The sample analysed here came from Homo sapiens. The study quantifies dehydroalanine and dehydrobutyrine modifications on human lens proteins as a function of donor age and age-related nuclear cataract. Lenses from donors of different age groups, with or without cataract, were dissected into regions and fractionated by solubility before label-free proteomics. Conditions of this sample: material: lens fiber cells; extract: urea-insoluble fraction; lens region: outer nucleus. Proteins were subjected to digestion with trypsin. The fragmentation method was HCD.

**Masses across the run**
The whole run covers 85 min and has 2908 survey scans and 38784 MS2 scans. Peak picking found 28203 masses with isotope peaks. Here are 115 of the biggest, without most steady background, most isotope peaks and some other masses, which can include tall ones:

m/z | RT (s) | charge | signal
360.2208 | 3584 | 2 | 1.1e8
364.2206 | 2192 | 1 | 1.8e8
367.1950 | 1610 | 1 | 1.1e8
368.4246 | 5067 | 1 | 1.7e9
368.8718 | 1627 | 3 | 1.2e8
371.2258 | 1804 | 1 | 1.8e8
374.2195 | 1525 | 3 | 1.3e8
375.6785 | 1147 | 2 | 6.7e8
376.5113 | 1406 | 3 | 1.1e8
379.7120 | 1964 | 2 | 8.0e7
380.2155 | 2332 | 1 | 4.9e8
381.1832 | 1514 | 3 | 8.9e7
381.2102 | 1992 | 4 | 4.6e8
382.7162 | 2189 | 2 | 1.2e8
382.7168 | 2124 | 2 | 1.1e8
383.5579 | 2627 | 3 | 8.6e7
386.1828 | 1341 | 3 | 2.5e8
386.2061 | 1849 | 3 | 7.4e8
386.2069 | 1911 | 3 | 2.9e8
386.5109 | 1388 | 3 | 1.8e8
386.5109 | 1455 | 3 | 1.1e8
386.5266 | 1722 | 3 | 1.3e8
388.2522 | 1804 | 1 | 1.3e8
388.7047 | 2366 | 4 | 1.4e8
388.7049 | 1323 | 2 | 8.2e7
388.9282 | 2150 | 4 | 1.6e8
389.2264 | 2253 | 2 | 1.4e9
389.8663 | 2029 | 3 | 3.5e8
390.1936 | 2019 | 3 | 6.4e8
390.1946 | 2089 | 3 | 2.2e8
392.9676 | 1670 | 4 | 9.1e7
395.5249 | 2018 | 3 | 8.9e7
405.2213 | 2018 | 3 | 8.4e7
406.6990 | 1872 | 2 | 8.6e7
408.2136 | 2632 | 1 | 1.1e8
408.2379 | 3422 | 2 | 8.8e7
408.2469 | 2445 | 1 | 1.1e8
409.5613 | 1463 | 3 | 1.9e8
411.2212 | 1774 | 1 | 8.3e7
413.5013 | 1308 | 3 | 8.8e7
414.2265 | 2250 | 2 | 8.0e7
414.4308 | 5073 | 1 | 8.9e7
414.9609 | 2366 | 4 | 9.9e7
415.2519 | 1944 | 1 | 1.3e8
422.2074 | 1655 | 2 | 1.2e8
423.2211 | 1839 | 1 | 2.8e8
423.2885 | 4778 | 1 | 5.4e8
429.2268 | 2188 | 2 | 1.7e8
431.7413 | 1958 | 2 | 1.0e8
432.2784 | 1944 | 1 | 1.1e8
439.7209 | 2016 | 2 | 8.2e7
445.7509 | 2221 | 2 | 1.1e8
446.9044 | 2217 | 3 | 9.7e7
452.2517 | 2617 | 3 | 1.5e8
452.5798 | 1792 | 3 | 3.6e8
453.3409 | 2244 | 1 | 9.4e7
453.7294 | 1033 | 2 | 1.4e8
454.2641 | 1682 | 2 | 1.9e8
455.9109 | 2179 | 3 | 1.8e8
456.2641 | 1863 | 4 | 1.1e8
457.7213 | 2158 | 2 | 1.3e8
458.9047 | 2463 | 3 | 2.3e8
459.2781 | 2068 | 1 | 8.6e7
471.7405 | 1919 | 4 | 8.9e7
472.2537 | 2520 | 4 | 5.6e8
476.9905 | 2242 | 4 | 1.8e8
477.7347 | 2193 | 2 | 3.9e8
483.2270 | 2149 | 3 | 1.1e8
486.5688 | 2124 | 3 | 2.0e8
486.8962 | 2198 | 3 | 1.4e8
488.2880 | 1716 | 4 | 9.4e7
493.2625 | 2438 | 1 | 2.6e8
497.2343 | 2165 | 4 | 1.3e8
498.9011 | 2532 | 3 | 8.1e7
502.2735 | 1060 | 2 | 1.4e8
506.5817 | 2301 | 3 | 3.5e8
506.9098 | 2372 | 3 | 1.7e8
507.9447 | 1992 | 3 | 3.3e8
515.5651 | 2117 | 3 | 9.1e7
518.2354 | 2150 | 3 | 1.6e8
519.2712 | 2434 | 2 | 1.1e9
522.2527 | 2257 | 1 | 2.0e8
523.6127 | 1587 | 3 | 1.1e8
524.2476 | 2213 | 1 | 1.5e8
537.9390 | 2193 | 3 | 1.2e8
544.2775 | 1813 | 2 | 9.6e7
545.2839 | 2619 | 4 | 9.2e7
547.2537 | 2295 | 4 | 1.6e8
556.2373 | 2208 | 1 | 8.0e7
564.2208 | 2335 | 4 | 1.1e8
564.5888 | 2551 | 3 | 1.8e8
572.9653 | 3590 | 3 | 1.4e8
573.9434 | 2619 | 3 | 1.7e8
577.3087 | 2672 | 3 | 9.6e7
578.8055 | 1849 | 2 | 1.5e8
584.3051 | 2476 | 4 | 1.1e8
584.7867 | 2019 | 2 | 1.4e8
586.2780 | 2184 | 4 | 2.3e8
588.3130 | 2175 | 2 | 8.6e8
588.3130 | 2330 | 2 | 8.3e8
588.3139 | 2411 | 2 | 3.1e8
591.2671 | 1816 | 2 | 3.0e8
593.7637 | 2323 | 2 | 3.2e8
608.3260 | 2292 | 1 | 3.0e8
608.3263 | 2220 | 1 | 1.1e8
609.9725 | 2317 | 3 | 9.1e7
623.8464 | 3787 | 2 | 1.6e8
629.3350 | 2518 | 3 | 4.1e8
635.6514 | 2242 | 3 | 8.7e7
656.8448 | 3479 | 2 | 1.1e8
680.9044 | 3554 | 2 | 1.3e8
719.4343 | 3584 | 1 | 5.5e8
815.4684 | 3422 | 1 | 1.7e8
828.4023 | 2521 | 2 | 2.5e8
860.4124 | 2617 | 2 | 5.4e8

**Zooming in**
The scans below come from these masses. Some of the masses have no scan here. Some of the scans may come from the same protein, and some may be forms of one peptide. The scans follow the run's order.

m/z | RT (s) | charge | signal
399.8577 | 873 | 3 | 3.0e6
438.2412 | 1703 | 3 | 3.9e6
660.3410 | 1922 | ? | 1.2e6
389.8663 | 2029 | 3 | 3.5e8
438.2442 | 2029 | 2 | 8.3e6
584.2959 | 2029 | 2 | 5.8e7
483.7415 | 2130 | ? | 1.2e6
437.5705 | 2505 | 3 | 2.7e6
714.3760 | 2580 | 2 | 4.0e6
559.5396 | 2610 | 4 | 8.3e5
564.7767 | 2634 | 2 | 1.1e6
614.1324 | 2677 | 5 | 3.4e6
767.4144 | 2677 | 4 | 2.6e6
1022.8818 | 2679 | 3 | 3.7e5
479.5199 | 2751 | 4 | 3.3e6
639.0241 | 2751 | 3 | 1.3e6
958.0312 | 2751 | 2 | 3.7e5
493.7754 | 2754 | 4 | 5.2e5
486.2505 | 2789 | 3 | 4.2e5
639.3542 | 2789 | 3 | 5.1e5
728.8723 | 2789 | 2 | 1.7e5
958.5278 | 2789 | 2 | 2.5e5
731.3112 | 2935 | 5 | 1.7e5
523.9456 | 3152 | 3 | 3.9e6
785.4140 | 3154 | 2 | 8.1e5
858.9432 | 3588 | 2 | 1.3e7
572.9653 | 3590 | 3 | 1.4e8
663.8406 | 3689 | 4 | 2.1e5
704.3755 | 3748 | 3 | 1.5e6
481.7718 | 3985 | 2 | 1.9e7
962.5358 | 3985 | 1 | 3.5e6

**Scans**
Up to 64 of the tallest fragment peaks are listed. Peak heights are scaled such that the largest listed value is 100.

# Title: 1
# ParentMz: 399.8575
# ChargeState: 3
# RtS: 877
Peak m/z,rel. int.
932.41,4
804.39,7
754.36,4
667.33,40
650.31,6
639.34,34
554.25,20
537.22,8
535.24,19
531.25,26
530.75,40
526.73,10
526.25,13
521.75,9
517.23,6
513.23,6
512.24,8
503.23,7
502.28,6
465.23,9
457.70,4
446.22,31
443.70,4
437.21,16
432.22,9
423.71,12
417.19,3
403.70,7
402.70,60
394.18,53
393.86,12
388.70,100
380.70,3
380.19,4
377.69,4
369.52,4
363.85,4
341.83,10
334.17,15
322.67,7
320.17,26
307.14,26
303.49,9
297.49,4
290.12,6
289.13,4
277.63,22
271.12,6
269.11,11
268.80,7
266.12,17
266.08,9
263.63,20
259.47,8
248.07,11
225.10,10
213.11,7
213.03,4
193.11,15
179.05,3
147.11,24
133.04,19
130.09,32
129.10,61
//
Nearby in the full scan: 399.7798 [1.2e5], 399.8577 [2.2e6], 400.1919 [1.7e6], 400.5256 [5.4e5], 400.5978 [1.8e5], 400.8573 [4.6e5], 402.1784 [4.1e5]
Assignment: HMREIHSC[Carbamidomethyl]K [0.99]
Annotated peaks:
- 129.10: y1-H2O
- 402.70: b6^2
- 394.18: y3
- 667.33: b5
- 530.75: y8^2
- 639.34: a5
- 130.09: y1-NH3
- 446.22: b7^2
- 307.14: y2
- 147.11: y1
- 277.63: b4^2
- 554.25: b4
- 133.04: imm C(cam)
- 266.12: y4^2
- 437.21: b7-H2O^2
- 334.17: b5^2
- 393.86: precursor-H2O^3
- 269.11: b2
- 248.07: int(SC[Carbamidomethyl])
- 225.10: int(HS)
- 521.75: y8-H2O^2
- 465.23: y7^2
- 537.22: b4-NH3
- 213.11: b3^2
- 322.67: y5^2
- 804.39: b6
- 290.12: y2-NH3
- 517.23: b8-H2O^2
- 513.23: y4-H2O
- 650.31: b5-NH3
- 380.19: int(EIH)
- 289.13: y2-H2O
- 417.19: int(MRE)

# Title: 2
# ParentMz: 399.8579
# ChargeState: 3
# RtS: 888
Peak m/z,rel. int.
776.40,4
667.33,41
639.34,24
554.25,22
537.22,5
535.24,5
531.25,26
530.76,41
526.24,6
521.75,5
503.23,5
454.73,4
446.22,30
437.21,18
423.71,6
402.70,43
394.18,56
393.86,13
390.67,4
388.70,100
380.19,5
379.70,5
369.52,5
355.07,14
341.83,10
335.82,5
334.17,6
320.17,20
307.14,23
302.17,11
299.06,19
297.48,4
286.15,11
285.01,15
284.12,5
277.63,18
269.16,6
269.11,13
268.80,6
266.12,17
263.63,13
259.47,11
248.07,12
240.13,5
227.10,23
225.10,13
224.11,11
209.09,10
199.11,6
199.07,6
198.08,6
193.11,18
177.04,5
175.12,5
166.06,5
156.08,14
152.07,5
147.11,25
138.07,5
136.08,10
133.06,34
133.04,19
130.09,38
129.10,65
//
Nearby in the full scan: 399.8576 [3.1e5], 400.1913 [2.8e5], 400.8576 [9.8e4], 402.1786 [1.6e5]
The same precursor as scan 1 and at about the same time. Shared peaks include that scan's b5^2, b6^2, b7^2, y1, y2, y3, y4^2 and y8^2.
Assignment: HMREIHSC[Carbamidomethyl]K [0.99]
Annotated peaks:
- 129.10: y1-H2O
- 394.18: y3
- 402.70: b6^2
- 530.76: y8^2
- 667.33: b5
- 130.09: y1-NH3
- 446.22: b7^2
- 147.11: y1
- 639.34: a5
- 307.14: y2
- 554.25: b4
- 133.04: imm C(cam)
- 437.21: b7-H2O^2
- 277.63: b4^2
- 266.12: y4^2
- 393.86: precursor-H2O^3
- 269.11: b2
- 334.17: b5^2
- 380.19: int(EIH)
- 521.75: y8-H2O^2
- 537.22: b4-NH3

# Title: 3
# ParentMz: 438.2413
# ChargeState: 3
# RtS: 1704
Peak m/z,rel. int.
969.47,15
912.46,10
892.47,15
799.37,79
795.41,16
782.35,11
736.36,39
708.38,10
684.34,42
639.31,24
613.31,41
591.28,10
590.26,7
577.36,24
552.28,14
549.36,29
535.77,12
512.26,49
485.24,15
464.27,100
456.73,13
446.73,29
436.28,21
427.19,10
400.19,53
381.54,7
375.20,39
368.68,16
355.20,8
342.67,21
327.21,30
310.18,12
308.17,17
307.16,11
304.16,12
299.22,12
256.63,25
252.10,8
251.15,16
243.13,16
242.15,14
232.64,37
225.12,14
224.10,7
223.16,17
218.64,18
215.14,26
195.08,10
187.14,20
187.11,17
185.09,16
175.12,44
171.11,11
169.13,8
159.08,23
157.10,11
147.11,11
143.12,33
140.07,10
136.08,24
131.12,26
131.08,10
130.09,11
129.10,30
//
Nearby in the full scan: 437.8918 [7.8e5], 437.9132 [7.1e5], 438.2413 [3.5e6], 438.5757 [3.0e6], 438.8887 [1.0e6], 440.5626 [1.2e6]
Assignment: RAVHLPSGGQYK [0.99]
Annotated peaks:
- 464.27: b4
- 736.36: y7
- 232.64: b4^2
- 129.10: y1-H2O
- 327.21: b3
- 549.36: a5
- 577.36: b5
- 639.31: y6
- 136.08: imm Y
- 436.28: a4
- 308.17: int(AVH)
- 368.68: y7^2
- 485.24: y9-NH3^2
- 969.47: y9-NH3
- 552.28: y5
- 310.18: y2
- 299.22: a3
- 147.11: y1
- 130.09: y1-NH3
- 427.19: int(PSGGQ)
- 355.20: int(LPSG)
- 590.26: int(PSGGQY)

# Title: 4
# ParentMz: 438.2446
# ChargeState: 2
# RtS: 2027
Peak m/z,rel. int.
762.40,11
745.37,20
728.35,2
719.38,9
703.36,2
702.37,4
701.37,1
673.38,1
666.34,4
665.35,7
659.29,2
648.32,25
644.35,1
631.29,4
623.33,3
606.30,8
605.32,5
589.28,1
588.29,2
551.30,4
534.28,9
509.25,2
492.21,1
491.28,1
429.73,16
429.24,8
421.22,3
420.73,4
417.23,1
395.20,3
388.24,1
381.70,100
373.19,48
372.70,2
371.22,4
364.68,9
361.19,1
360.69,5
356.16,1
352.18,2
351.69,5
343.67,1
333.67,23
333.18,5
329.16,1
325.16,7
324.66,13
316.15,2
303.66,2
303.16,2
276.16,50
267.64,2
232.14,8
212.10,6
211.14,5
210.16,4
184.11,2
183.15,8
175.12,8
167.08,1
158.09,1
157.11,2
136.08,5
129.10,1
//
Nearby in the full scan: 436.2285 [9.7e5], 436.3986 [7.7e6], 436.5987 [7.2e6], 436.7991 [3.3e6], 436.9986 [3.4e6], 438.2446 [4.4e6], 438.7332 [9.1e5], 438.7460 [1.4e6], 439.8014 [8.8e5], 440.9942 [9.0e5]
Assignment: LPNYRGR [0.99]
Annotated peaks:
- 381.70: y6^2
- 276.16: y4^2
- 373.19: y6-NH3^2
- 648.32: y5-NH3
- 745.37: y6-NH3
- 429.73: precursor-NH3^2
- 324.66: y5-NH3^2
- 762.40: y6
- 534.28: y4-NH3
- 429.24: precursor-H2O^2
- 183.15: a2
- 175.12: y1
- 232.14: y2
- 665.35: y5
- 212.10: int(PN)
- 136.08: imm Y
- 211.14: b2
- 333.18: y5^2
- 551.30: y4
- 371.22: y3-NH3
- 267.64: y4-NH3^2
- 184.11: int(PN-CO)
- 588.29: int(PNYRG)
- 157.11: y1-H2O
- 701.37: b6
- 158.09: y1-NH3
- 388.24: y3
- 644.35: b5
- 673.38: a6

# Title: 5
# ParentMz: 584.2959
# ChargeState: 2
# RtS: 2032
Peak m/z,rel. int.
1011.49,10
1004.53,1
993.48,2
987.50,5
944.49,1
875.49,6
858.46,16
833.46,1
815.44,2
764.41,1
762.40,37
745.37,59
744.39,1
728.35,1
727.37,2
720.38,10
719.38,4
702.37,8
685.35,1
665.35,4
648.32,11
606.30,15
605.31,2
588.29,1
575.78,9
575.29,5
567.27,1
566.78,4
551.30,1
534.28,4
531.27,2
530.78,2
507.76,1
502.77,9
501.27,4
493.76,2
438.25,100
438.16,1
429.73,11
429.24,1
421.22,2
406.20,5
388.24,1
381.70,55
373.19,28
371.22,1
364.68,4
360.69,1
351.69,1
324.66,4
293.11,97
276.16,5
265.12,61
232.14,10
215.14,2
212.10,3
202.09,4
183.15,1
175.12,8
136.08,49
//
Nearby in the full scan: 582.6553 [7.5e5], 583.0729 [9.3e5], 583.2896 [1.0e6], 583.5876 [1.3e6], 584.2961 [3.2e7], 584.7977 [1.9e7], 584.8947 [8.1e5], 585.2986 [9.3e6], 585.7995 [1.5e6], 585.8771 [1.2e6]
Relative to scan 4, the neutral mass is about 292.10 Da heavier. The two peak together, so the shorter may have broken off the longer in the ion source. Shared peaks include scan 4's y1, y2, y3, y4, y4^2, y5, y6 and y6^2. Moved by the same mass: scan 4's b6 to 993.48 (b8 here).
Assignment: YELPNYRGR [0.99]
Annotated peaks:
- 438.25: y7^2
- 293.11: b2
- 265.12: a2
- 745.37: y6-NH3
- 381.70: y6^2
- 136.08: imm Y
- 762.40: y6
- 373.19: y6-NH3^2
- 858.46: y7-NH3
- 429.73: y7-NH3^2
- 648.32: y5-NH3
- 232.14: y2
- 502.77: y8^2
- 575.78: precursor-NH3^2
- 175.12: y1
- 875.49: y7
- 987.50: y8-NH3
- 406.20: b3
- 276.16: y4^2
- 575.29: precursor-H2O^2
- 324.66: y5-NH3^2
- 665.35: y5
- 534.28: y4-NH3
- 212.10: int(PN)
- 993.48: b8
- 493.76: y8-H2O^2
- 531.27: int(PNYR)
- 551.30: y4
- 1004.53: y8
- 588.29: int(PNYRG)
- 371.22: y3-NH3
- 388.24: y3

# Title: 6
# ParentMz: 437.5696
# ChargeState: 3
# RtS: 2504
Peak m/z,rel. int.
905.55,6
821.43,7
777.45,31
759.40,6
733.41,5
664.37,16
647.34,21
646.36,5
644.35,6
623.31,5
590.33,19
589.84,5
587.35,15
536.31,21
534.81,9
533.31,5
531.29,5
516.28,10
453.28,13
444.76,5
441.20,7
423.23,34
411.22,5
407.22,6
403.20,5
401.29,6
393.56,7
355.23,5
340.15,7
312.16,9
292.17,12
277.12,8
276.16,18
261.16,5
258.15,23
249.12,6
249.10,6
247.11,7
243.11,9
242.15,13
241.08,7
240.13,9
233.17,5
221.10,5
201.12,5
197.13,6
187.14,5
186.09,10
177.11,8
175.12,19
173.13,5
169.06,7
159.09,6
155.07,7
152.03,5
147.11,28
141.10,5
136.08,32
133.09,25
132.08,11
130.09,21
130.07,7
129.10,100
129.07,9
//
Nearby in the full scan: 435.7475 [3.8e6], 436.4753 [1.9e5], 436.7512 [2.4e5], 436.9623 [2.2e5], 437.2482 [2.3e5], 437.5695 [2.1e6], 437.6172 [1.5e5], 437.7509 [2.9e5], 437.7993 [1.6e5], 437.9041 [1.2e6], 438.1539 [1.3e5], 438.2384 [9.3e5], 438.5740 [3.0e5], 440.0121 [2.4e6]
Assignment: GGQYKIQIFEK [0.99]
Annotated peaks:
- 129.10: y1-H2O
- 423.23: y3
- 136.08: imm Y
- 777.45: y6
- 147.11: y1
- 258.15: y2-H2O
- 536.31: y4
- 130.09: y1-NH3
- 590.33: y9-NH3^2
- 276.16: y2
- 664.37: y5
- 453.28: y7^2
- 242.15: int(IQ)
- 292.17: int(YK)
- 186.09: int(GQ)
- 534.81: y8^2
- 243.11: b3
- 277.12: int(FE)
- 905.55: y7
- 249.12: int(FE-CO)
- 444.76: y7-NH3^2
- 233.17: int(IF-CO)
- 355.23: int(IQI)
- 589.84: y9-H2O^2
- 261.16: int(IF)
- 533.31: int(QYKI)
- 646.36: y5-H2O

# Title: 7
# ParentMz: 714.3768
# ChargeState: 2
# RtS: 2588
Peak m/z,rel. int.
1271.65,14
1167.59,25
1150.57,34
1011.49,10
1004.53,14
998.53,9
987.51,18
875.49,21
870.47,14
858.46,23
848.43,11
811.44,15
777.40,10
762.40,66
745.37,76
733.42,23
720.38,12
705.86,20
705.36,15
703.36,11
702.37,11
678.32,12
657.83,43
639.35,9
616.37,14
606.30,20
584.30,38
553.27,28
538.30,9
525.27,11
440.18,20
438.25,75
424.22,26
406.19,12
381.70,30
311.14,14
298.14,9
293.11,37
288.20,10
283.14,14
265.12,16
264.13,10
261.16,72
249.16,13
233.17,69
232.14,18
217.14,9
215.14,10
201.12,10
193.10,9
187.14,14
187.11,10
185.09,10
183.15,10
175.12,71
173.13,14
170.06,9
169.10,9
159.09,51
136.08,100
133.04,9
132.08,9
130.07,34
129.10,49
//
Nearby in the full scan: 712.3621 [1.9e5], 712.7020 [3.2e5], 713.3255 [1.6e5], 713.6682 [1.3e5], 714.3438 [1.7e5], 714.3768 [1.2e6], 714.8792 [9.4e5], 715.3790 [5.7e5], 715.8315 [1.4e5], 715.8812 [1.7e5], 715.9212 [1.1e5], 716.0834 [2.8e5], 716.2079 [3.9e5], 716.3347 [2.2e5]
Against scan 5, this peptide measures about 260.16 Da heavier. Recurring here: scan 5's y1, y2, y6, y6^2, y7, y7^2 and y8. Shifted by that mass: that scan's b2 to 553.27 (b4 here).
Assignment: IFYELPNYRGR [0.99]
Annotated peaks:
- 136.08: imm Y
- 745.37: y6-NH3
- 438.25: y7^2
- 261.16: b2
- 175.12: y1
- 233.17: a2
- 762.40: y6
- 657.83: y10^2
- 584.30: y9^2
- 293.11: int(YE)
- 1150.57: y9-NH3
- 381.70: y6^2
- 553.27: b4
- 424.22: b3
- 1167.59: y9
- 858.46: y7-NH3
- 875.49: y7
- 440.18: int(FYE)
- 705.86: precursor-NH3^2
- 987.51: y8-NH3
- 232.14: y2
- 265.12: int(YE-CO)
- 705.36: precursor-H2O^2
- 311.14: int(FY)
- 1004.53: y8
- 283.14: int(FY-CO)
- 525.27: a4

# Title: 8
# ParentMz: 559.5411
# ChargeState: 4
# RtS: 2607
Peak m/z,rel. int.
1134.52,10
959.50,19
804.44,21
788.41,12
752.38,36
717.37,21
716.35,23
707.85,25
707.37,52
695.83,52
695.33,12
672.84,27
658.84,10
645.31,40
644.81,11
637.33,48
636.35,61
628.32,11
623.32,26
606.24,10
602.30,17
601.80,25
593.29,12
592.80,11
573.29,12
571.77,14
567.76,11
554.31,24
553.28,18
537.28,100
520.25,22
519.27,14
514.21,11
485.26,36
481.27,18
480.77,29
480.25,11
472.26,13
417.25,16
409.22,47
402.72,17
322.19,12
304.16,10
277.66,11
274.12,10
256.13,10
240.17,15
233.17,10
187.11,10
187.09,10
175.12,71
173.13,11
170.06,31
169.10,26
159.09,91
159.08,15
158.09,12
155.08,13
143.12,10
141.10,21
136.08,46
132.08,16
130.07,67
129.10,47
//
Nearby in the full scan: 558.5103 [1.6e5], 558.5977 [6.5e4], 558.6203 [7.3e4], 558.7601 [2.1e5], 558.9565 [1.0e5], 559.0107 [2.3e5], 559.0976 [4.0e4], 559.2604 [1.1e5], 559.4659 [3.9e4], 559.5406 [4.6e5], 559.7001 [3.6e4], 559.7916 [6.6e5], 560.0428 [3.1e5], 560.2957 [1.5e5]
Assignment: EYRK[Carbamidomethyl]PIDWGAASPAVQSFR [0.30] or [Carbamidomethyl]-EYRKPIDWGAASPAVQSFR [0.20] or EYRKPID[Carbamidomethyl]WGAASPAVQSFR [0.10] or E[Carbamidomethyl]YRKPIDWGAASPAVQSFR [0.10]
These differ only in where the modification sits.
Annotated peaks (best match):
- 537.28: y4
- 159.09: imm W
- 175.12: y1
- 636.35: y5
- 637.33: b10^2
- 409.22: y3
- 136.08: imm Y
- 672.84: b11^2
- 169.10: int(PA)
- 601.80: b9^2
- 716.35: b12^2
- 520.25: y4-NH3
- 804.44: y7
- 141.10: int(PA-CO)
- 959.50: b7
- 402.72: y7^2
- 159.08: int(AS)
- 519.27: y4-H2O
- 322.19: y2
- 158.09: y1-NH3
- 593.29: b9-NH3^2
- 573.29: b8^2
- 628.32: b10-H2O^2
- 592.80: b9-H2O^2
- 480.25: b7^2
- 256.13: int(ASP)

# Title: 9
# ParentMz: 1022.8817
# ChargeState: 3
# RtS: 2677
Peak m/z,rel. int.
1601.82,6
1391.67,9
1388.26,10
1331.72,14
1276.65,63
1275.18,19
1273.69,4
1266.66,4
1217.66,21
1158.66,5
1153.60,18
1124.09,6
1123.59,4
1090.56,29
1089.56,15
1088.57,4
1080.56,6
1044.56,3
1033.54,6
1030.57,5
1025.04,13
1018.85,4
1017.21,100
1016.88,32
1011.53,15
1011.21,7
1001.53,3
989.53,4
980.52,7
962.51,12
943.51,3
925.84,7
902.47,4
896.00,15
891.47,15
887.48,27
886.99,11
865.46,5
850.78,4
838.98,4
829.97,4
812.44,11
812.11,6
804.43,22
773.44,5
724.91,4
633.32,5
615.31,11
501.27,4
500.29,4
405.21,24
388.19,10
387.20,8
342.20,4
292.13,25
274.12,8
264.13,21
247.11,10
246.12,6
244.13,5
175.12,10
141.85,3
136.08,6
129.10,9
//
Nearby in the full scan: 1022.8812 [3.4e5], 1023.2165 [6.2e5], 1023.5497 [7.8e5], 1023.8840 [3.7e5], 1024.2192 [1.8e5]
Assignment: QYLLDKKEYRKPIDWGAASPAVQSFR [0.99]
Annotated peaks:
- 1017.21: precursor-NH3^3
- 1276.65: y12
- 1016.88: precursor-H2O^3
- 1090.56: y11
- 887.48: b14-NH3^2
- 292.13: b2
- 405.21: b3
- 804.43: y7
- 264.13: a2
- 1217.66: y21^2
- 1275.18: y22^2
- 1153.60: y20^2
- 891.47: y8
- 1089.56: y19^2
- 896.00: b14^2
- 1331.72: y23^2
- 1025.04: y18^2
- 962.51: y9
- 886.99: b14-H2O^2
- 615.31: b5-H2O
- 1388.26: y24^2
- 388.19: b3-NH3
- 175.12: y1
- 1391.67: y13
- 274.12: b2-H2O
- 387.20: b3-H2O
- 980.52: b15-NH3^2
- 925.84: y24^3
- 1033.54: y10
- 1601.82: y15
- 1124.09: b19-NH3^2 13C
- 1080.56: y19-H2O^2
- 136.08: imm Y
- 244.13: int(DK)
- 865.46: y16^2
- 773.44: b12-NH3^2
- 633.32: b5
- 829.97: b13-NH3^2
- 1266.66: y22-NH3^2
- 724.91: b11-NH3^2
- 1123.59: b19-NH3^2
- 500.29: b4-H2O
- 501.27: b4-NH3
- 342.20: int(LLD)
- 1044.56: b17-NH3^2
- 1001.53: b8-NH3
- 943.51: y17^2

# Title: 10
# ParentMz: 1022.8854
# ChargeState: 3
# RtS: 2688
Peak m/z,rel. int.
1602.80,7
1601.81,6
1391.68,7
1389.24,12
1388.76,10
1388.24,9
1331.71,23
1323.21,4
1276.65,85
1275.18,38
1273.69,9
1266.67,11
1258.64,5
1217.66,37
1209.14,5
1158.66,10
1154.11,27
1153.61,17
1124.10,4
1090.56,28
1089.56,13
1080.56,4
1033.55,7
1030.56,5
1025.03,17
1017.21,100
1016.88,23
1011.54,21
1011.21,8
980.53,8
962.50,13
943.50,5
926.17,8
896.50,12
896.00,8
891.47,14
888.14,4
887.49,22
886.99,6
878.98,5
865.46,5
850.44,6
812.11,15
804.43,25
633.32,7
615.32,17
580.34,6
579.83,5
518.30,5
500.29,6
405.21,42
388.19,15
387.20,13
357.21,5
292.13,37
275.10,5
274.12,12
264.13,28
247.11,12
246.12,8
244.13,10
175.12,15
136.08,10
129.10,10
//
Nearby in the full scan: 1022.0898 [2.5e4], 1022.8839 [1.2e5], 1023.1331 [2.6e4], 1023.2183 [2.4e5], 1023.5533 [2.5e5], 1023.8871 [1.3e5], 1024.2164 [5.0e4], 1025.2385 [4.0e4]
The same precursor as scan 9 and at about the same time. The peaks in common include scan 9's y17^2, y18^2, y19^2, y20^2, y21^2, y22^2, y23^2 and y24^2.
Assignment: QYLLDKKEYRKPIDWGAASPAVQSFR [0.99]
Annotated peaks:
- 1017.21: precursor-NH3^3
- 1276.65: y12
- 405.21: b3
- 1275.18: y22^2
- 292.13: b2
- 1217.66: y21^2
- 264.13: a2
- 1090.56: y11
- 1154.11: y20^2 13C
- 804.43: y7
- 1331.71: y23^2
- 1016.88: precursor-H2O^3
- 887.49: b14-NH3^2
- 1153.61: y20^2
- 615.32: b5-H2O
- 1025.03: y18^2
- 175.12: y1
- 388.19: b3-NH3
- 891.47: y8
- 387.20: b3-H2O
- 1089.56: y19^2
- 962.50: y9
- 896.50: b14^2 13C
- 274.12: b2-H2O
- 1266.67: y22-NH3^2
- 136.08: imm Y
- 244.13: int(DK)
- 1388.24: y24^2
- 980.53: b15-NH3^2
- 896.00: b14^2
- 633.32: b5
- 1033.55: y10
- 1391.68: y13
- 500.29: b4-H2O
- 1601.81: y15
- 886.99: b14-H2O^2
- 275.10: b2-NH3
- 1209.14: y21-NH3^2
- 1258.64: y12-H2O
- 865.46: y16^2
- 943.50: y17^2
- 518.30: b4
- 357.21: int(LDK)
- 1080.56: y19-H2O^2
- 888.14: y23^3
- 1323.21: y23-NH3^2

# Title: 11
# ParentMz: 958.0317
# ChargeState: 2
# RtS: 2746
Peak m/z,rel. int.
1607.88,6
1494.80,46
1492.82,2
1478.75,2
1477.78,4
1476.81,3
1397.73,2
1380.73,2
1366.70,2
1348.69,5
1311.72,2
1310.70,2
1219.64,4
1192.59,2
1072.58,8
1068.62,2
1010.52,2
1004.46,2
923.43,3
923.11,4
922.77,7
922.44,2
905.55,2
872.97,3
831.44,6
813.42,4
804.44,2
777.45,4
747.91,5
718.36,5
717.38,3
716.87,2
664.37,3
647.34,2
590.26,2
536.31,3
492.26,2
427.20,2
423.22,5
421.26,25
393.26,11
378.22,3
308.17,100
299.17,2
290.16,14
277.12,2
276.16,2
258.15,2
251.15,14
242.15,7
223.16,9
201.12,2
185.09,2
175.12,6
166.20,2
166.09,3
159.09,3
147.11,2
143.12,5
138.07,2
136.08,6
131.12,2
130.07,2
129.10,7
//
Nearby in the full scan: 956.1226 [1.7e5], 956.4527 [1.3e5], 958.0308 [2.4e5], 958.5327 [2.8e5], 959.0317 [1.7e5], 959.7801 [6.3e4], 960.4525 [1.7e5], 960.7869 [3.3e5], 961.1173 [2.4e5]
Compared with scan 6, the neutral mass is about 604.36 Da heavier. Recurring here: that scan's y1, y2, y3, y4, y5, y6 and y7.
Assignment: AVHLPSGGQYKIQIFEK [0.99]
Annotated peaks:
- 308.17: b3
- 1494.80: y13
- 421.26: b4
- 251.15: int(HL)
- 290.16: b3-H2O
- 393.26: a4
- 223.16: int(HL-CO)
- 242.15: int(IQ)
- 129.10: y1-H2O
- 136.08: imm Y
- 1607.88: y14
- 423.22: y3
- 143.12: a2
- 747.91: y13^2
- 1477.78: y13-NH3
- 777.45: y6
- 664.37: y5
- 872.97: y15^2
- 536.31: y4
- 1476.81: y13-H2O
- 147.11: y1
- 1397.73: y12
- 804.44: y14^2
- 1380.73: y12-NH3
- 905.55: y7
- 1010.52: b10
- 276.16: y2
- 1492.82: b14
- 258.15: y2-H2O
- 647.34: y5-NH3
- 277.12: int(FE)
- 1068.62: y8
- 427.20: int(PSGGQ)
- 185.09: int(PS)
- 1310.70: y11

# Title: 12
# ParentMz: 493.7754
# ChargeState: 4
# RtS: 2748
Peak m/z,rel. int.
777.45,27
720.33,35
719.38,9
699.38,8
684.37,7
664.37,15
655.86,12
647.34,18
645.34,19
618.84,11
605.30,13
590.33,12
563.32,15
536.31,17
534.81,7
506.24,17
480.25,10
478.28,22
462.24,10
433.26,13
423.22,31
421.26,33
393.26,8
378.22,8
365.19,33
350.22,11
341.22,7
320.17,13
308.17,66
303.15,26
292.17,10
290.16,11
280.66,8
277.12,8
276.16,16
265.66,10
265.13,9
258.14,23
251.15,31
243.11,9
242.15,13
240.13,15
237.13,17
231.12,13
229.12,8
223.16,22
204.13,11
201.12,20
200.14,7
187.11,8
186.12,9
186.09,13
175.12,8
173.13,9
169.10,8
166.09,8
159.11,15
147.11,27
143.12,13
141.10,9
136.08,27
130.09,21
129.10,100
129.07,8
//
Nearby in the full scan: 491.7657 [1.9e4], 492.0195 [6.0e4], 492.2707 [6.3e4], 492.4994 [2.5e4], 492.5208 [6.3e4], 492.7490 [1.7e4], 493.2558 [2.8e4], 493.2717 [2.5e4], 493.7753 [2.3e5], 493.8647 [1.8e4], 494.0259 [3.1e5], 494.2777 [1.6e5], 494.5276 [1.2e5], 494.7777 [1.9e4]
Against scan 11, this peptide measures about 57.02 Da heavier. Shared peaks include that scan's y1, y2, y3, y4, y5 and y6. Moved by the same mass: scan 11's b3 to 365.19, b4 to 478.28.
Assignment: [Carbamidomethyl]-AVHLPSGGQYKIQIFEK [0.50] or AVHLPSGGQYK[Carbamidomethyl]IQIFEK [0.25] or AVH[Carbamidomethyl]LPSGGQYKIQIFEK [0.05]
These differ only in where the modification sits.
Annotated peaks (best match):
- 129.10: y1-H2O
- 365.19: b3
- 423.22: y3
- 147.11: y1
- 136.08: imm Y
- 777.45: y6
- 258.14: y2-H2O
- 478.28: b4
- 130.09: y1-NH3
- 647.34: y5-NH3
- 536.31: y4
- 276.16: y2
- 664.37: y5
- 655.86: y11^2
- 590.33: y9-NH3^2
- 618.84: y10-NH3^2
- 350.22: int(VHL)
- 243.11: int(GGQ)
- 719.38: b7
- 699.38: y12^2
- 129.07: b1
- 200.14: a2
- 534.81: y8^2

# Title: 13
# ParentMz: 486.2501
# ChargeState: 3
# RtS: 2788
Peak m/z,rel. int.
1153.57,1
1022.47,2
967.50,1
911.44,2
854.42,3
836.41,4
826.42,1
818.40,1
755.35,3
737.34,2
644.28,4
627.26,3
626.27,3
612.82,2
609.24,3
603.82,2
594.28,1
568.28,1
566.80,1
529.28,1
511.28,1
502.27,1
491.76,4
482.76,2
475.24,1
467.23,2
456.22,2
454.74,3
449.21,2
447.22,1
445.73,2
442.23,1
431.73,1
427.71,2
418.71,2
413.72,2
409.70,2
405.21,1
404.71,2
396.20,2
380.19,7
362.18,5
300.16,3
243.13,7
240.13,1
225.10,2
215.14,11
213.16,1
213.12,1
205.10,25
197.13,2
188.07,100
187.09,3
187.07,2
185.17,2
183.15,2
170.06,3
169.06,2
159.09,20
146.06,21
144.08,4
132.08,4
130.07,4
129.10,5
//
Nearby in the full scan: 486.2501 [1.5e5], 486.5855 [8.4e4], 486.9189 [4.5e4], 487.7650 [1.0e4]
Assignment: EIHSC[Carbamidomethyl]KVLEGVW [0.99]
Annotated peaks:
- 205.10: y1
- 159.09: imm W
- 215.14: a2
- 243.13: b2
- 380.19: b3
- 362.18: b3-H2O
- 836.41: b7-H2O
- 755.35: b6
- 300.16: int(LEG)
- 854.42: b7
- 609.24: b5-H2O
- 187.09: y1-H2O
- 627.26: b5
- 449.21: b4-H2O
- 467.23: b4
- 427.71: b7^2
- 418.71: b7-H2O^2
- 737.34: b6-H2O
- 568.28: b10-H2O^2
- 1153.57: b10
- 826.42: a7
- 967.50: b8

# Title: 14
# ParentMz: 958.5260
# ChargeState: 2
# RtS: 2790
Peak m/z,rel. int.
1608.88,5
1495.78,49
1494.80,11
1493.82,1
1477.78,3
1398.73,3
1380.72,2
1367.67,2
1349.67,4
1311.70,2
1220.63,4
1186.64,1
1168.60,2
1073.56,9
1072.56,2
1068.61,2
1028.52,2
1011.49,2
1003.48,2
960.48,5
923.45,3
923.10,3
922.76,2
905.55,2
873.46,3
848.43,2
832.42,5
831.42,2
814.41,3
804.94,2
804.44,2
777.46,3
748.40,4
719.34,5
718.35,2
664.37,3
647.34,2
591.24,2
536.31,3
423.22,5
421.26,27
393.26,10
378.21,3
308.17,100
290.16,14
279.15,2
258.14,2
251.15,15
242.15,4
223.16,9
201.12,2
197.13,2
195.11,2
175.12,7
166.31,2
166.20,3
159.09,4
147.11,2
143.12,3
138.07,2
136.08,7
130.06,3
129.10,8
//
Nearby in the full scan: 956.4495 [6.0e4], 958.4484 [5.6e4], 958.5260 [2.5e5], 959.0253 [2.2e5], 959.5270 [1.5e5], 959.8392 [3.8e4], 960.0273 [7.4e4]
Against scan 11, this peptide measures about 0.99 Da heavier. Shared peaks include scan 11's b4, y1, y3, y4, y5, y6, y7 and y8. Shifted by that mass: that scan's b10 to 1011.49, b14 to 1493.82, y11 to 1311.70, y12 to 1398.73, y13 to 1495.78.
Assignment: AVHLPSGGQ[Deamidated]YKIQIFEK [0.95]
Annotated peaks:
- 308.17: b3
- 1495.78: y13
- 421.26: b4
- 251.15: int(HL)
- 290.16: b3-H2O
- 393.26: a4
- 223.16: int(HL-CO)
- 129.10: y1-H2O
- 136.08: imm Y
- 423.22: y3
- 1608.88: y14
- 748.40: y13^2
- 242.15: int(IQ)
- 664.37: y5
- 1477.78: y13-H2O
- 873.46: y15^2
- 777.46: y6
- 1398.73: y12
- 143.12: a2
- 536.31: y4
- 1311.70: y11
- 804.94: y14^2
- 1068.61: y8
- 1011.49: b10
- 258.14: y2-H2O
- 848.43: b9
- 147.11: y1
- 1380.72: b13
- 647.34: y5-NH3
- 591.24: int(PSGGQ[Deamidated]Y)
- 905.55: y7
- 1493.82: b14

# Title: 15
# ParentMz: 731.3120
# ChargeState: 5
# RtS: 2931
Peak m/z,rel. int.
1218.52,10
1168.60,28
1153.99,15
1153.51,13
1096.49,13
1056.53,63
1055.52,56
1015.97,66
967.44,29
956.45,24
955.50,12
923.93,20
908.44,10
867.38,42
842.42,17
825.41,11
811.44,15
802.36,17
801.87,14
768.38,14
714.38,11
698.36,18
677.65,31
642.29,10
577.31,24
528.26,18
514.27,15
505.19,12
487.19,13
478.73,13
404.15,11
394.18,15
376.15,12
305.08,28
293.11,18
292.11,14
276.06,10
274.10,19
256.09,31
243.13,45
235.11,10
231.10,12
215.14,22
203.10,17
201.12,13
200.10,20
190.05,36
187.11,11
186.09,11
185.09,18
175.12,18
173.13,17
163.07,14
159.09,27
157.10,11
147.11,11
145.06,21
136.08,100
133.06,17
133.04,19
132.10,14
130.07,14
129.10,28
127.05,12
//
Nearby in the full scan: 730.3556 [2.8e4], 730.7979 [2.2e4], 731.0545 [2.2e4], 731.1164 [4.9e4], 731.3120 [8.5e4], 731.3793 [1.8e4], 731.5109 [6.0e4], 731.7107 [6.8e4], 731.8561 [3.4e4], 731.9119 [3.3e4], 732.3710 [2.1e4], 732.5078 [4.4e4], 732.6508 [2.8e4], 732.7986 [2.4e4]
Assignment: unidentified

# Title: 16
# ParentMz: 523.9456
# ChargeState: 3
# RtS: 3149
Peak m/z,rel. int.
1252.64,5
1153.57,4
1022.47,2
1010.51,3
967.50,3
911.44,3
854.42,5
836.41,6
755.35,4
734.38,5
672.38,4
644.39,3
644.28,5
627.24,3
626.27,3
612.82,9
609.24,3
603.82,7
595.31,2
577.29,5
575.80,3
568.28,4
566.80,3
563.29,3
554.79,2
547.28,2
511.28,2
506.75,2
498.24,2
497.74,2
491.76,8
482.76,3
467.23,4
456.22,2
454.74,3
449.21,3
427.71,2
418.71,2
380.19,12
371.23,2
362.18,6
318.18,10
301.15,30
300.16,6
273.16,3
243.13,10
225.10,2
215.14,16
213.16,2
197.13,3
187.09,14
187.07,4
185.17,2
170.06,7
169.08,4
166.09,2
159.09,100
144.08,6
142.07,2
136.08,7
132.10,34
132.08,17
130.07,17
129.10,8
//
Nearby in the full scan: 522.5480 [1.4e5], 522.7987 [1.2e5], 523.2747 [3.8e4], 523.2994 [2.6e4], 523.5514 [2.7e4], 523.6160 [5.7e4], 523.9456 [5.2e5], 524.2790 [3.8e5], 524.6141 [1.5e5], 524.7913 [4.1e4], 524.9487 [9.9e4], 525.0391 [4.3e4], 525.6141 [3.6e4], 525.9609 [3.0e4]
Against scan 13, this peptide measures about 113.09 Da heavier. Recurring here: that scan's b2, b3, b4, b6, b7, b7^2, b8 and b10. Moved by the same mass: scan 13's y1 to 318.18 (y2 here).
Assignment: EIHSC[Carbamidomethyl]KVLEGVWI [0.99]
Annotated peaks:
- 159.09: imm W
- 132.10: y1
- 215.14: a2
- 380.19: b3
- 243.13: b2
- 318.18: y2
- 362.18: b3-H2O
- 836.41: b7-H2O
- 300.16: int(LEG)
- 577.29: b10^2
- 854.42: b7
- 1252.64: b11
- 755.35: b6
- 568.28: b10-H2O^2
- 1153.57: b10
- 467.23: b4
- 187.07: int(EG)
- 449.21: b4-H2O
- 609.24: b5-H2O
- 967.50: b8
- 185.17: int(VL-CO)
- 427.71: b7^2
- 418.71: b7-H2O^2
- 213.16: int(VL)
- 225.10: int(HS)

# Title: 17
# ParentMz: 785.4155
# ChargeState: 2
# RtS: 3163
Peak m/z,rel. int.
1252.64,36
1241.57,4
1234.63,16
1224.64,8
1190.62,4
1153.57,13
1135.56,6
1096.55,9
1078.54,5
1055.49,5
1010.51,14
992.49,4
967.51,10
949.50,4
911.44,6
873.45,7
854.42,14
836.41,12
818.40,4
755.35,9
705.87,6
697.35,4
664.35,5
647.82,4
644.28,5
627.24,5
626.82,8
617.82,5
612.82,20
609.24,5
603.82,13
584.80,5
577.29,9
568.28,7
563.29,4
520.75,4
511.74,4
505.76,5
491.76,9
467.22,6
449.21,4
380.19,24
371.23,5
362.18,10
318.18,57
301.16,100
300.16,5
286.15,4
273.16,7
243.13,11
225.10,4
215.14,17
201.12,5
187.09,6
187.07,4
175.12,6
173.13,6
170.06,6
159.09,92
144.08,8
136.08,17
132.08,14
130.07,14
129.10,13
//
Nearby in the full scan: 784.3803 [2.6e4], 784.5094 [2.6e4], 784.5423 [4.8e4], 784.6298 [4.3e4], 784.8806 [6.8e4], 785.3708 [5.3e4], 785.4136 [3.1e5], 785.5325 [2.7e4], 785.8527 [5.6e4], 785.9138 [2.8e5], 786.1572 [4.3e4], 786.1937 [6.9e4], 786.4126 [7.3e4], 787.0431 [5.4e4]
The same neutral mass as scan 16, at another charge and at about the same time. Recurring here: that scan's b4, b6, b7, b8, b10, b10^2, b11 and y2.
Assignment: EIHSC[Carbamidomethyl]KVLEGVWI [0.99]
Annotated peaks:
- 159.09: imm W
- 318.18: y2
- 1252.64: b11
- 380.19: b3
- 215.14: a2
- 1234.63: b11-H2O
- 854.42: b7
- 1153.57: b10
- 836.41: b7-H2O
- 243.13: b2
- 362.18: b3-H2O
- 967.51: b8
- 1096.55: b9
- 577.29: b10^2
- 755.35: b6
- 626.82: b11^2
- 1224.64: a11
- 568.28: b10-H2O^2
- 467.22: b4
- 1135.56: b10-H2O
- 300.16: int(LEG)
- 609.24: b5-H2O
- 664.35: y11^2
- 1078.54: b9-H2O
- 617.82: b11-H2O^2
- 187.07: int(EG)
- 449.21: b4-H2O
- 225.10: int(HS)
- 286.15: int(VW)
- 1190.62: y10
- 949.50: b8-H2O

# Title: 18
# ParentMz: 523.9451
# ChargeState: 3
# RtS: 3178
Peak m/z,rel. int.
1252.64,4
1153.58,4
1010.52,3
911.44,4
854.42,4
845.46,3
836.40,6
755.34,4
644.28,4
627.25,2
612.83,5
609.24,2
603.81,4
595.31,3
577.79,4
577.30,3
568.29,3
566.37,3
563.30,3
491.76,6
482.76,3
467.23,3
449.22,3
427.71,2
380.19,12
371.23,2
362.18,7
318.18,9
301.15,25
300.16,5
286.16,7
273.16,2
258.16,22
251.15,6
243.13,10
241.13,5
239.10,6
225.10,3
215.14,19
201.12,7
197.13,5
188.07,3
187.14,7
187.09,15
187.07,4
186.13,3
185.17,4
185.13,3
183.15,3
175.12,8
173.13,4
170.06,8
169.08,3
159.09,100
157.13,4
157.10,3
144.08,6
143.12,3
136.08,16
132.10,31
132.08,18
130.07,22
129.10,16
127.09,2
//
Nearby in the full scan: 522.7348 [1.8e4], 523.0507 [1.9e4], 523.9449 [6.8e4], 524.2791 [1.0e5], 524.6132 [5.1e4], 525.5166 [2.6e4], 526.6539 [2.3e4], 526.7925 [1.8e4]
The same precursor as scan 16 and at about the same time. Shared peaks include that scan's b3, b4, b7, b7^2, b10, b11, y1 and y2.
Assignment: EIHSC[Carbamidomethyl]KVLEGVWI [0.99]
Annotated peaks:
- 159.09: imm W
- 132.10: y1
- 258.16: int(VW-CO)
- 215.14: a2
- 129.10: int(GV-CO)
- 380.19: b3
- 243.13: b2
- 318.18: y2
- 286.16: int(VW)
- 362.18: b3-H2O
- 251.15: int(IH)
- 836.40: b7-H2O
- 300.16: int(LEG)
- 1153.58: b10
- 854.42: b7
- 187.07: int(EG)
- 1252.64: b11
- 449.22: b4-H2O
- 467.23: b4
- 225.10: int(HS)
- 157.10: int(GV)
- 568.29: b10-H2O^2
- 627.25: b5
- 609.24: b5-H2O
- 427.71: b7^2

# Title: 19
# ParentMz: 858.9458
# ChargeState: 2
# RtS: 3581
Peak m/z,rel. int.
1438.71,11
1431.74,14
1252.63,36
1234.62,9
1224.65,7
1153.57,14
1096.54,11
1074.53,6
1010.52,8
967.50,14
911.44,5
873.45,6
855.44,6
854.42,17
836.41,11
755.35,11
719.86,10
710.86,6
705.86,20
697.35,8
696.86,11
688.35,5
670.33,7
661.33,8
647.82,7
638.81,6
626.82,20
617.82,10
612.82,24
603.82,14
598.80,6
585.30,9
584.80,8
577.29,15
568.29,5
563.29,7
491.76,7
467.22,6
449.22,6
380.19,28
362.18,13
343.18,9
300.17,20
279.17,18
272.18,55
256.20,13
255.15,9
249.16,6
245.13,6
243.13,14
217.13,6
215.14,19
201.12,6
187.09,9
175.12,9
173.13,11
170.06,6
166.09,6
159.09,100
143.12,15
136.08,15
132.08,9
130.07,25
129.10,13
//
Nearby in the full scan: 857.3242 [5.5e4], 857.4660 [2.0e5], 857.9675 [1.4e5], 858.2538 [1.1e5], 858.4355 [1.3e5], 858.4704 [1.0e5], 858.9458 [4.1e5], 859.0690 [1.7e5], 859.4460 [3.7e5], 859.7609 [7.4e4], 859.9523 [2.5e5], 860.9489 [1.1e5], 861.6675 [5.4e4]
Against scan 17, the neutral mass is about 147.06 Da heavier. The peaks in common include that scan's b6, b7, b8, b9, b10, b10^2, b11 and b11^2.
Assignment: EIHSC[Carbamidomethyl]KVLEGVWIF [0.99]
Annotated peaks:
- 159.09: imm W
- 272.18: int(WI-CO)
- 1252.63: b11
- 380.19: b3
- 300.17: int(WI)
- 626.82: b11^2
- 215.14: a2
- 279.17: y2
- 854.42: b7
- 577.29: b10^2
- 967.50: b8
- 243.13: b2
- 1153.57: b10
- 362.18: b3-H2O
- 1438.71: b12
- 1096.54: b9
- 836.41: b7-H2O
- 755.35: b6
- 617.82: b11-H2O^2
- 719.86: b12^2
- 1234.62: b11-H2O
- 343.18: int(GVW)
- 1224.65: a11
- 166.09: y1
- 449.22: b4-H2O
- 710.86: b12-H2O^2
- 467.22: b4
- 568.29: b10-H2O^2

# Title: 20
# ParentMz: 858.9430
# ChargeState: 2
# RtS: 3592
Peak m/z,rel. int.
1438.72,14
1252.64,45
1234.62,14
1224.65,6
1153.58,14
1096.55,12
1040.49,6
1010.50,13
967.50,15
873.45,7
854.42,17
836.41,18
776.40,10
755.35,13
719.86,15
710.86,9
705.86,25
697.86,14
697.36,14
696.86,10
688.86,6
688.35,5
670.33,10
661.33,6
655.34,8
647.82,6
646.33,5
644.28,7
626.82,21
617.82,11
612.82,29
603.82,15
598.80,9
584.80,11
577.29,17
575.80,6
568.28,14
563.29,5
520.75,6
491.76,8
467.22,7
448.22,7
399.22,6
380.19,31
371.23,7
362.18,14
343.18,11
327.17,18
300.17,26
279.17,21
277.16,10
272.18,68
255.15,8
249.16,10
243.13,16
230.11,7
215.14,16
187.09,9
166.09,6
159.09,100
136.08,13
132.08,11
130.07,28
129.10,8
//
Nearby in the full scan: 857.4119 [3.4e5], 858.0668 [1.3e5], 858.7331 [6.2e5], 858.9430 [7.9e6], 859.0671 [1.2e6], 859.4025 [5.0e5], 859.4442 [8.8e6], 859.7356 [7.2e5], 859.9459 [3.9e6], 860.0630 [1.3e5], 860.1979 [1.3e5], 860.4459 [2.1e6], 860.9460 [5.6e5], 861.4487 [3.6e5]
Same precursor as scan 19 and at about the same time. Shared peaks include scan 19's b10, b10^2, b11, b11^2, b12, b12^2, y1 and y2.
Assignment: EIHSC[Carbamidomethyl]KVLEGVWIF [0.99]
Annotated peaks:
- 159.09: imm W
- 272.18: int(WI-CO)
- 1252.64: b11
- 380.19: b3
- 300.17: int(WI)
- 626.82: b11^2
- 279.17: y2
- 836.41: b7-H2O
- 854.42: b7
- 577.29: b10^2
- 215.14: a2
- 243.13: b2
- 967.50: b8
- 719.86: b12^2
- 362.18: b3-H2O
- 1438.72: b12
- 1234.62: b11-H2O
- 568.28: b10-H2O^2
- 1153.58: b10
- 755.35: b6
- 1096.55: b9
- 343.18: int(GVW)
- 617.82: b11-H2O^2
- 776.40: b13^2
- 710.86: b12-H2O^2
- 467.22: b4
- 399.22: int(VLEG)
- 1224.65: a11
- 166.09: y1

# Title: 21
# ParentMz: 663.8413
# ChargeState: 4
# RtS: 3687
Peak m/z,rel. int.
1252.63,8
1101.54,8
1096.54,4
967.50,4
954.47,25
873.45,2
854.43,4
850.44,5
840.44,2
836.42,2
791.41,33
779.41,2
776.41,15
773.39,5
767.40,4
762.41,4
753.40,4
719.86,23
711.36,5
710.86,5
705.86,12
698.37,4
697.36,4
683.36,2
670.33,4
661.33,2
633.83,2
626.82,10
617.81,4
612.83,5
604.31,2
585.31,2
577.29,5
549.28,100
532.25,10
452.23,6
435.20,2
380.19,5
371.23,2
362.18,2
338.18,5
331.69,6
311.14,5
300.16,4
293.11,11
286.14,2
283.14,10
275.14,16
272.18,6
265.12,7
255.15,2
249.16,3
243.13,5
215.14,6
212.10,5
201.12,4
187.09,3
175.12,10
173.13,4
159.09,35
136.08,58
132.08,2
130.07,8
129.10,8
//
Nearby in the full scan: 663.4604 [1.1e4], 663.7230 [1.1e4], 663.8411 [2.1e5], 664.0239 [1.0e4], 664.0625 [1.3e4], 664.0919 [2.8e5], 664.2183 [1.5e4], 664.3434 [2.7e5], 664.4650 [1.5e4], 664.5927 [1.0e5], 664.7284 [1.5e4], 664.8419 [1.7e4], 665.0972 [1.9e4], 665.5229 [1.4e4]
Against scan 19, this peptide measures about 935.46 Da heavier. Recurring here: that scan's b2, b3, b8, b9, b10^2, b11, b11^2 and b12^2. Shifted by that mass: scan 19's y1 to 1101.54 (y8 here).
Assignment: EIHSC[Carbamidomethyl]KVLEGVWIFYELPNYR [0.99]
Annotated peaks:
- 549.28: y4
- 136.08: imm Y
- 159.09: imm W
- 791.41: y6
- 954.47: y7
- 719.86: b12^2
- 275.14: y4^2
- 776.41: b13^2
- 293.11: int(YE)
- 283.14: int(FY-CO)
- 626.82: b11^2
- 532.25: y4-NH3
- 175.12: y1
- 1101.54: y8
- 1252.63: b11
- 265.12: int(YE-CO)
- 215.14: a2
- 452.23: y3
- 331.69: y5^2
- 243.13: b2
- 380.19: b3
- 577.29: b10^2
- 311.14: int(FY)
- 710.86: b12-H2O^2
- 773.39: y6-H2O
- 338.18: y2
- 212.10: int(PN)
- 300.16: int(LEG)
- 967.50: b8
- 1096.54: b9
- 767.40: b13-H2O^2
- 617.81: b11-H2O^2
- 435.20: y3-NH3
- 362.18: b3-H2O
- 286.14: int(EGV)

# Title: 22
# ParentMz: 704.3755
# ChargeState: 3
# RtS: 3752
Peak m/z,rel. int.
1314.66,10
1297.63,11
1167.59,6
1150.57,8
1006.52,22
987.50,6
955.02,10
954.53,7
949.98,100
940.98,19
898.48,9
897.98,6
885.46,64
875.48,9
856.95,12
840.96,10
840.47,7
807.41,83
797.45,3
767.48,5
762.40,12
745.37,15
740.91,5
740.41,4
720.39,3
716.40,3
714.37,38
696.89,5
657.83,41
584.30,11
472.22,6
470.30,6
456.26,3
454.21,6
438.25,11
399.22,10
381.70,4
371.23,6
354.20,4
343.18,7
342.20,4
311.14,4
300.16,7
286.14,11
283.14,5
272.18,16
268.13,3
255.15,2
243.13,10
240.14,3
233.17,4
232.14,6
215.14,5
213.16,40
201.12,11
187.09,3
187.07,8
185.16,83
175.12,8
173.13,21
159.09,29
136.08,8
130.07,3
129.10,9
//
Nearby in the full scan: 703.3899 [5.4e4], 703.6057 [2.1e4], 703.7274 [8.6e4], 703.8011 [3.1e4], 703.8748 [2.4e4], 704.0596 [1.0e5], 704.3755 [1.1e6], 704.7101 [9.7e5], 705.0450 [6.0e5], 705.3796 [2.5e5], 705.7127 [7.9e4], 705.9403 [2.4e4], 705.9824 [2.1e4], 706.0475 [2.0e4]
Compared with scan 7, the neutral mass is about 683.37 Da heavier. Recurring here: scan 7's y2, y6, y6^2, y7, y7^2, y9, y9^2 and y10^2.
Assignment: VLEGVWIFYELPNYRGR [0.99]
Annotated peaks:
- 949.98: y15^2
- 185.16: a2
- 807.41: y12^2
- 885.46: y14^2
- 657.83: y10^2
- 213.16: b2
- 714.37: y11^2
- 159.09: imm W
- 1006.52: y16^2
- 940.98: y15-H2O^2
- 745.37: y6-NH3
- 762.40: y6
- 856.95: y13^2
- 286.14: int(EGV)
- 438.25: y7^2
- 584.30: y9^2
- 1297.63: y10-NH3
- 243.13: int(LE)
- 399.22: b4
- 1314.66: y10
- 875.48: y7
- 175.12: y1
- 136.08: imm Y
- 1150.57: y9-NH3
- 187.07: int(EG)
- 343.18: int(GVW)
- 371.23: a4
- 1167.59: y9
- 987.50: y8-NH3
- 472.22: int(EGVW)
- 232.14: y2
- 215.14: int(LE-CO)
- 283.14: int(FY-CO)
- 342.20: b3
- 311.14: int(FY)
- 381.70: y6^2
- 268.13: int(EGV-H2O)
- 797.45: b7
- 456.26: int(GVWI)

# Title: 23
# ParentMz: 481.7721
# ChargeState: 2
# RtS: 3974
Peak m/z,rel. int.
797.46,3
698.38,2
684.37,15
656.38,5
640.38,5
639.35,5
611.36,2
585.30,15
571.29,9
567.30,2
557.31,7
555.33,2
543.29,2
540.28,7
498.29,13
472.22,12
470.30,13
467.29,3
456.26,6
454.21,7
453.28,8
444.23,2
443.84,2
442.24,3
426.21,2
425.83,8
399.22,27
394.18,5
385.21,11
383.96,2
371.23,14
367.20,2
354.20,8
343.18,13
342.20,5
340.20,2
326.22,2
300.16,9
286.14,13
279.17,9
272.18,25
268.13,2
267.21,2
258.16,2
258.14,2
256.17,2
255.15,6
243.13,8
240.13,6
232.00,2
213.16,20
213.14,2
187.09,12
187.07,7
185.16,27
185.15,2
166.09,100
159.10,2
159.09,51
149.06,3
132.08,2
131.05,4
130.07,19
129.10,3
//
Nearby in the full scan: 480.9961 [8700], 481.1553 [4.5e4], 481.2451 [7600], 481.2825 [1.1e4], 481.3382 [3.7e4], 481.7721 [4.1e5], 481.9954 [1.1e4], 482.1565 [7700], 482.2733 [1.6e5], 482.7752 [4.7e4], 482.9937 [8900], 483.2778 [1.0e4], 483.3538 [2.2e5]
Relative to scan 20, this peptide measures about 754.34 Da lighter. Recurring here: scan 20's y1 and y2. Shifted by that mass: that scan's b8 to 213.16 (b2 here), b9 to 342.20 (b3 here), b10 to 399.22 (b4 here), b11 to 498.29 (b5 here), b12 to 684.37 (b6 here).
Assignment: VLEGVWIF [0.98]
Annotated peaks:
- 166.09: y1
- 159.09: imm W
- 399.22: b4
- 185.16: a2
- 213.16: b2
- 684.37: b6
- 371.23: a4
- 470.30: a5
- 286.14: int(EGV)
- 498.29: b5
- 343.18: int(GVW)
- 472.22: int(EGVW)
- 279.17: y2
- 300.16: int(LEG)
- 243.13: int(LE)
- 187.07: int(EG)
- 456.26: int(GVWI)
- 342.20: b3
- 656.38: a6
- 797.46: b7
- 268.13: int(EGV-H2O)

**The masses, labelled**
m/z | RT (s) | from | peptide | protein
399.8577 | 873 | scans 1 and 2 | HMREIHSC[Carbamidomethyl]K | CRYGS
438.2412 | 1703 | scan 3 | RAVHLPSGGQYK | CRYGS
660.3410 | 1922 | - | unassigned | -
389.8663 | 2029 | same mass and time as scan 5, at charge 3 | YELPNYRGR | CRYGS (or a close relative)
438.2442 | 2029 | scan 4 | LPNYRGR | CRYGS (or a close relative)
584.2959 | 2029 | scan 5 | YELPNYRGR | CRYGS (or a close relative)
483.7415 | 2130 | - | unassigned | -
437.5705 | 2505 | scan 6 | GGQYKIQIFEK | CRYGS
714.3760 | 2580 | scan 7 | IFYELPNYRGR | CRYGS
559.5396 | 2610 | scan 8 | EYRK[Carbamidomethyl]PIDWGAASPAVQSFR (only a guess) | CRYGS, if the peptide is right
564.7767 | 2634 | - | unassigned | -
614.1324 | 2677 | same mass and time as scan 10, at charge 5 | QYLLDKKEYRKPIDWGAASPAVQSFR | CRYGS
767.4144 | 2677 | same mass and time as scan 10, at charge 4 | QYLLDKKEYRKPIDWGAASPAVQSFR | CRYGS
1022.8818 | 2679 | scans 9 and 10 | QYLLDKKEYRKPIDWGAASPAVQSFR | CRYGS
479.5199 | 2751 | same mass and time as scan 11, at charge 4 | AVHLPSGGQYKIQIFEK | CRYGS
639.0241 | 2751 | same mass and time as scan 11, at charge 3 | AVHLPSGGQYKIQIFEK | CRYGS
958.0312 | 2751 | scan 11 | AVHLPSGGQYKIQIFEK | CRYGS
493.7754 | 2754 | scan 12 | [Carbamidomethyl]-AVHLPSGGQYKIQIFEK (site uncertain) | CRYGS
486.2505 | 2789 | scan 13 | EIHSC[Carbamidomethyl]KVLEGVW | CRYGS
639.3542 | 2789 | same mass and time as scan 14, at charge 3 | AVHLPSGGQ[Deamidated]YKIQIFEK | CRYGS
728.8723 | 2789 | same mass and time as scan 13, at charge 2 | EIHSC[Carbamidomethyl]KVLEGVW | CRYGS
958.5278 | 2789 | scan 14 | AVHLPSGGQ[Deamidated]YKIQIFEK | CRYGS
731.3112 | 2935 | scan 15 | unassigned | -
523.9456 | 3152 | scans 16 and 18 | EIHSC[Carbamidomethyl]KVLEGVWI | CRYGS
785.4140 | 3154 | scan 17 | EIHSC[Carbamidomethyl]KVLEGVWI | CRYGS
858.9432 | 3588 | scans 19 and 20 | EIHSC[Carbamidomethyl]KVLEGVWIF | CRYGS
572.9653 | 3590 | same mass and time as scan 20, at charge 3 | EIHSC[Carbamidomethyl]KVLEGVWIF | CRYGS
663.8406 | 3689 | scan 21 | EIHSC[Carbamidomethyl]KVLEGVWIFYELPNYR | CRYGS
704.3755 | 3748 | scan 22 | VLEGVWIFYELPNYRGR | CRYGS
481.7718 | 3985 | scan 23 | VLEGVWIF | CRYGS
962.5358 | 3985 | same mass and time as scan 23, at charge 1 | VLEGVWIF | CRYGS

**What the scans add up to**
- Scans 1, 2, 3, 4, 5, 6, 7, 9, 10, 11, 12, 13, 14, 16, 17, 18, 19, 20, 21, 22 and 23: 14 peptides of Gamma-crystallin S (CRYGS, P22914). These scans cover residues 84-101 and 123-174 of its 178 residues. 2 of the peptides could also come from a close relative. Scan 8 may belong here too.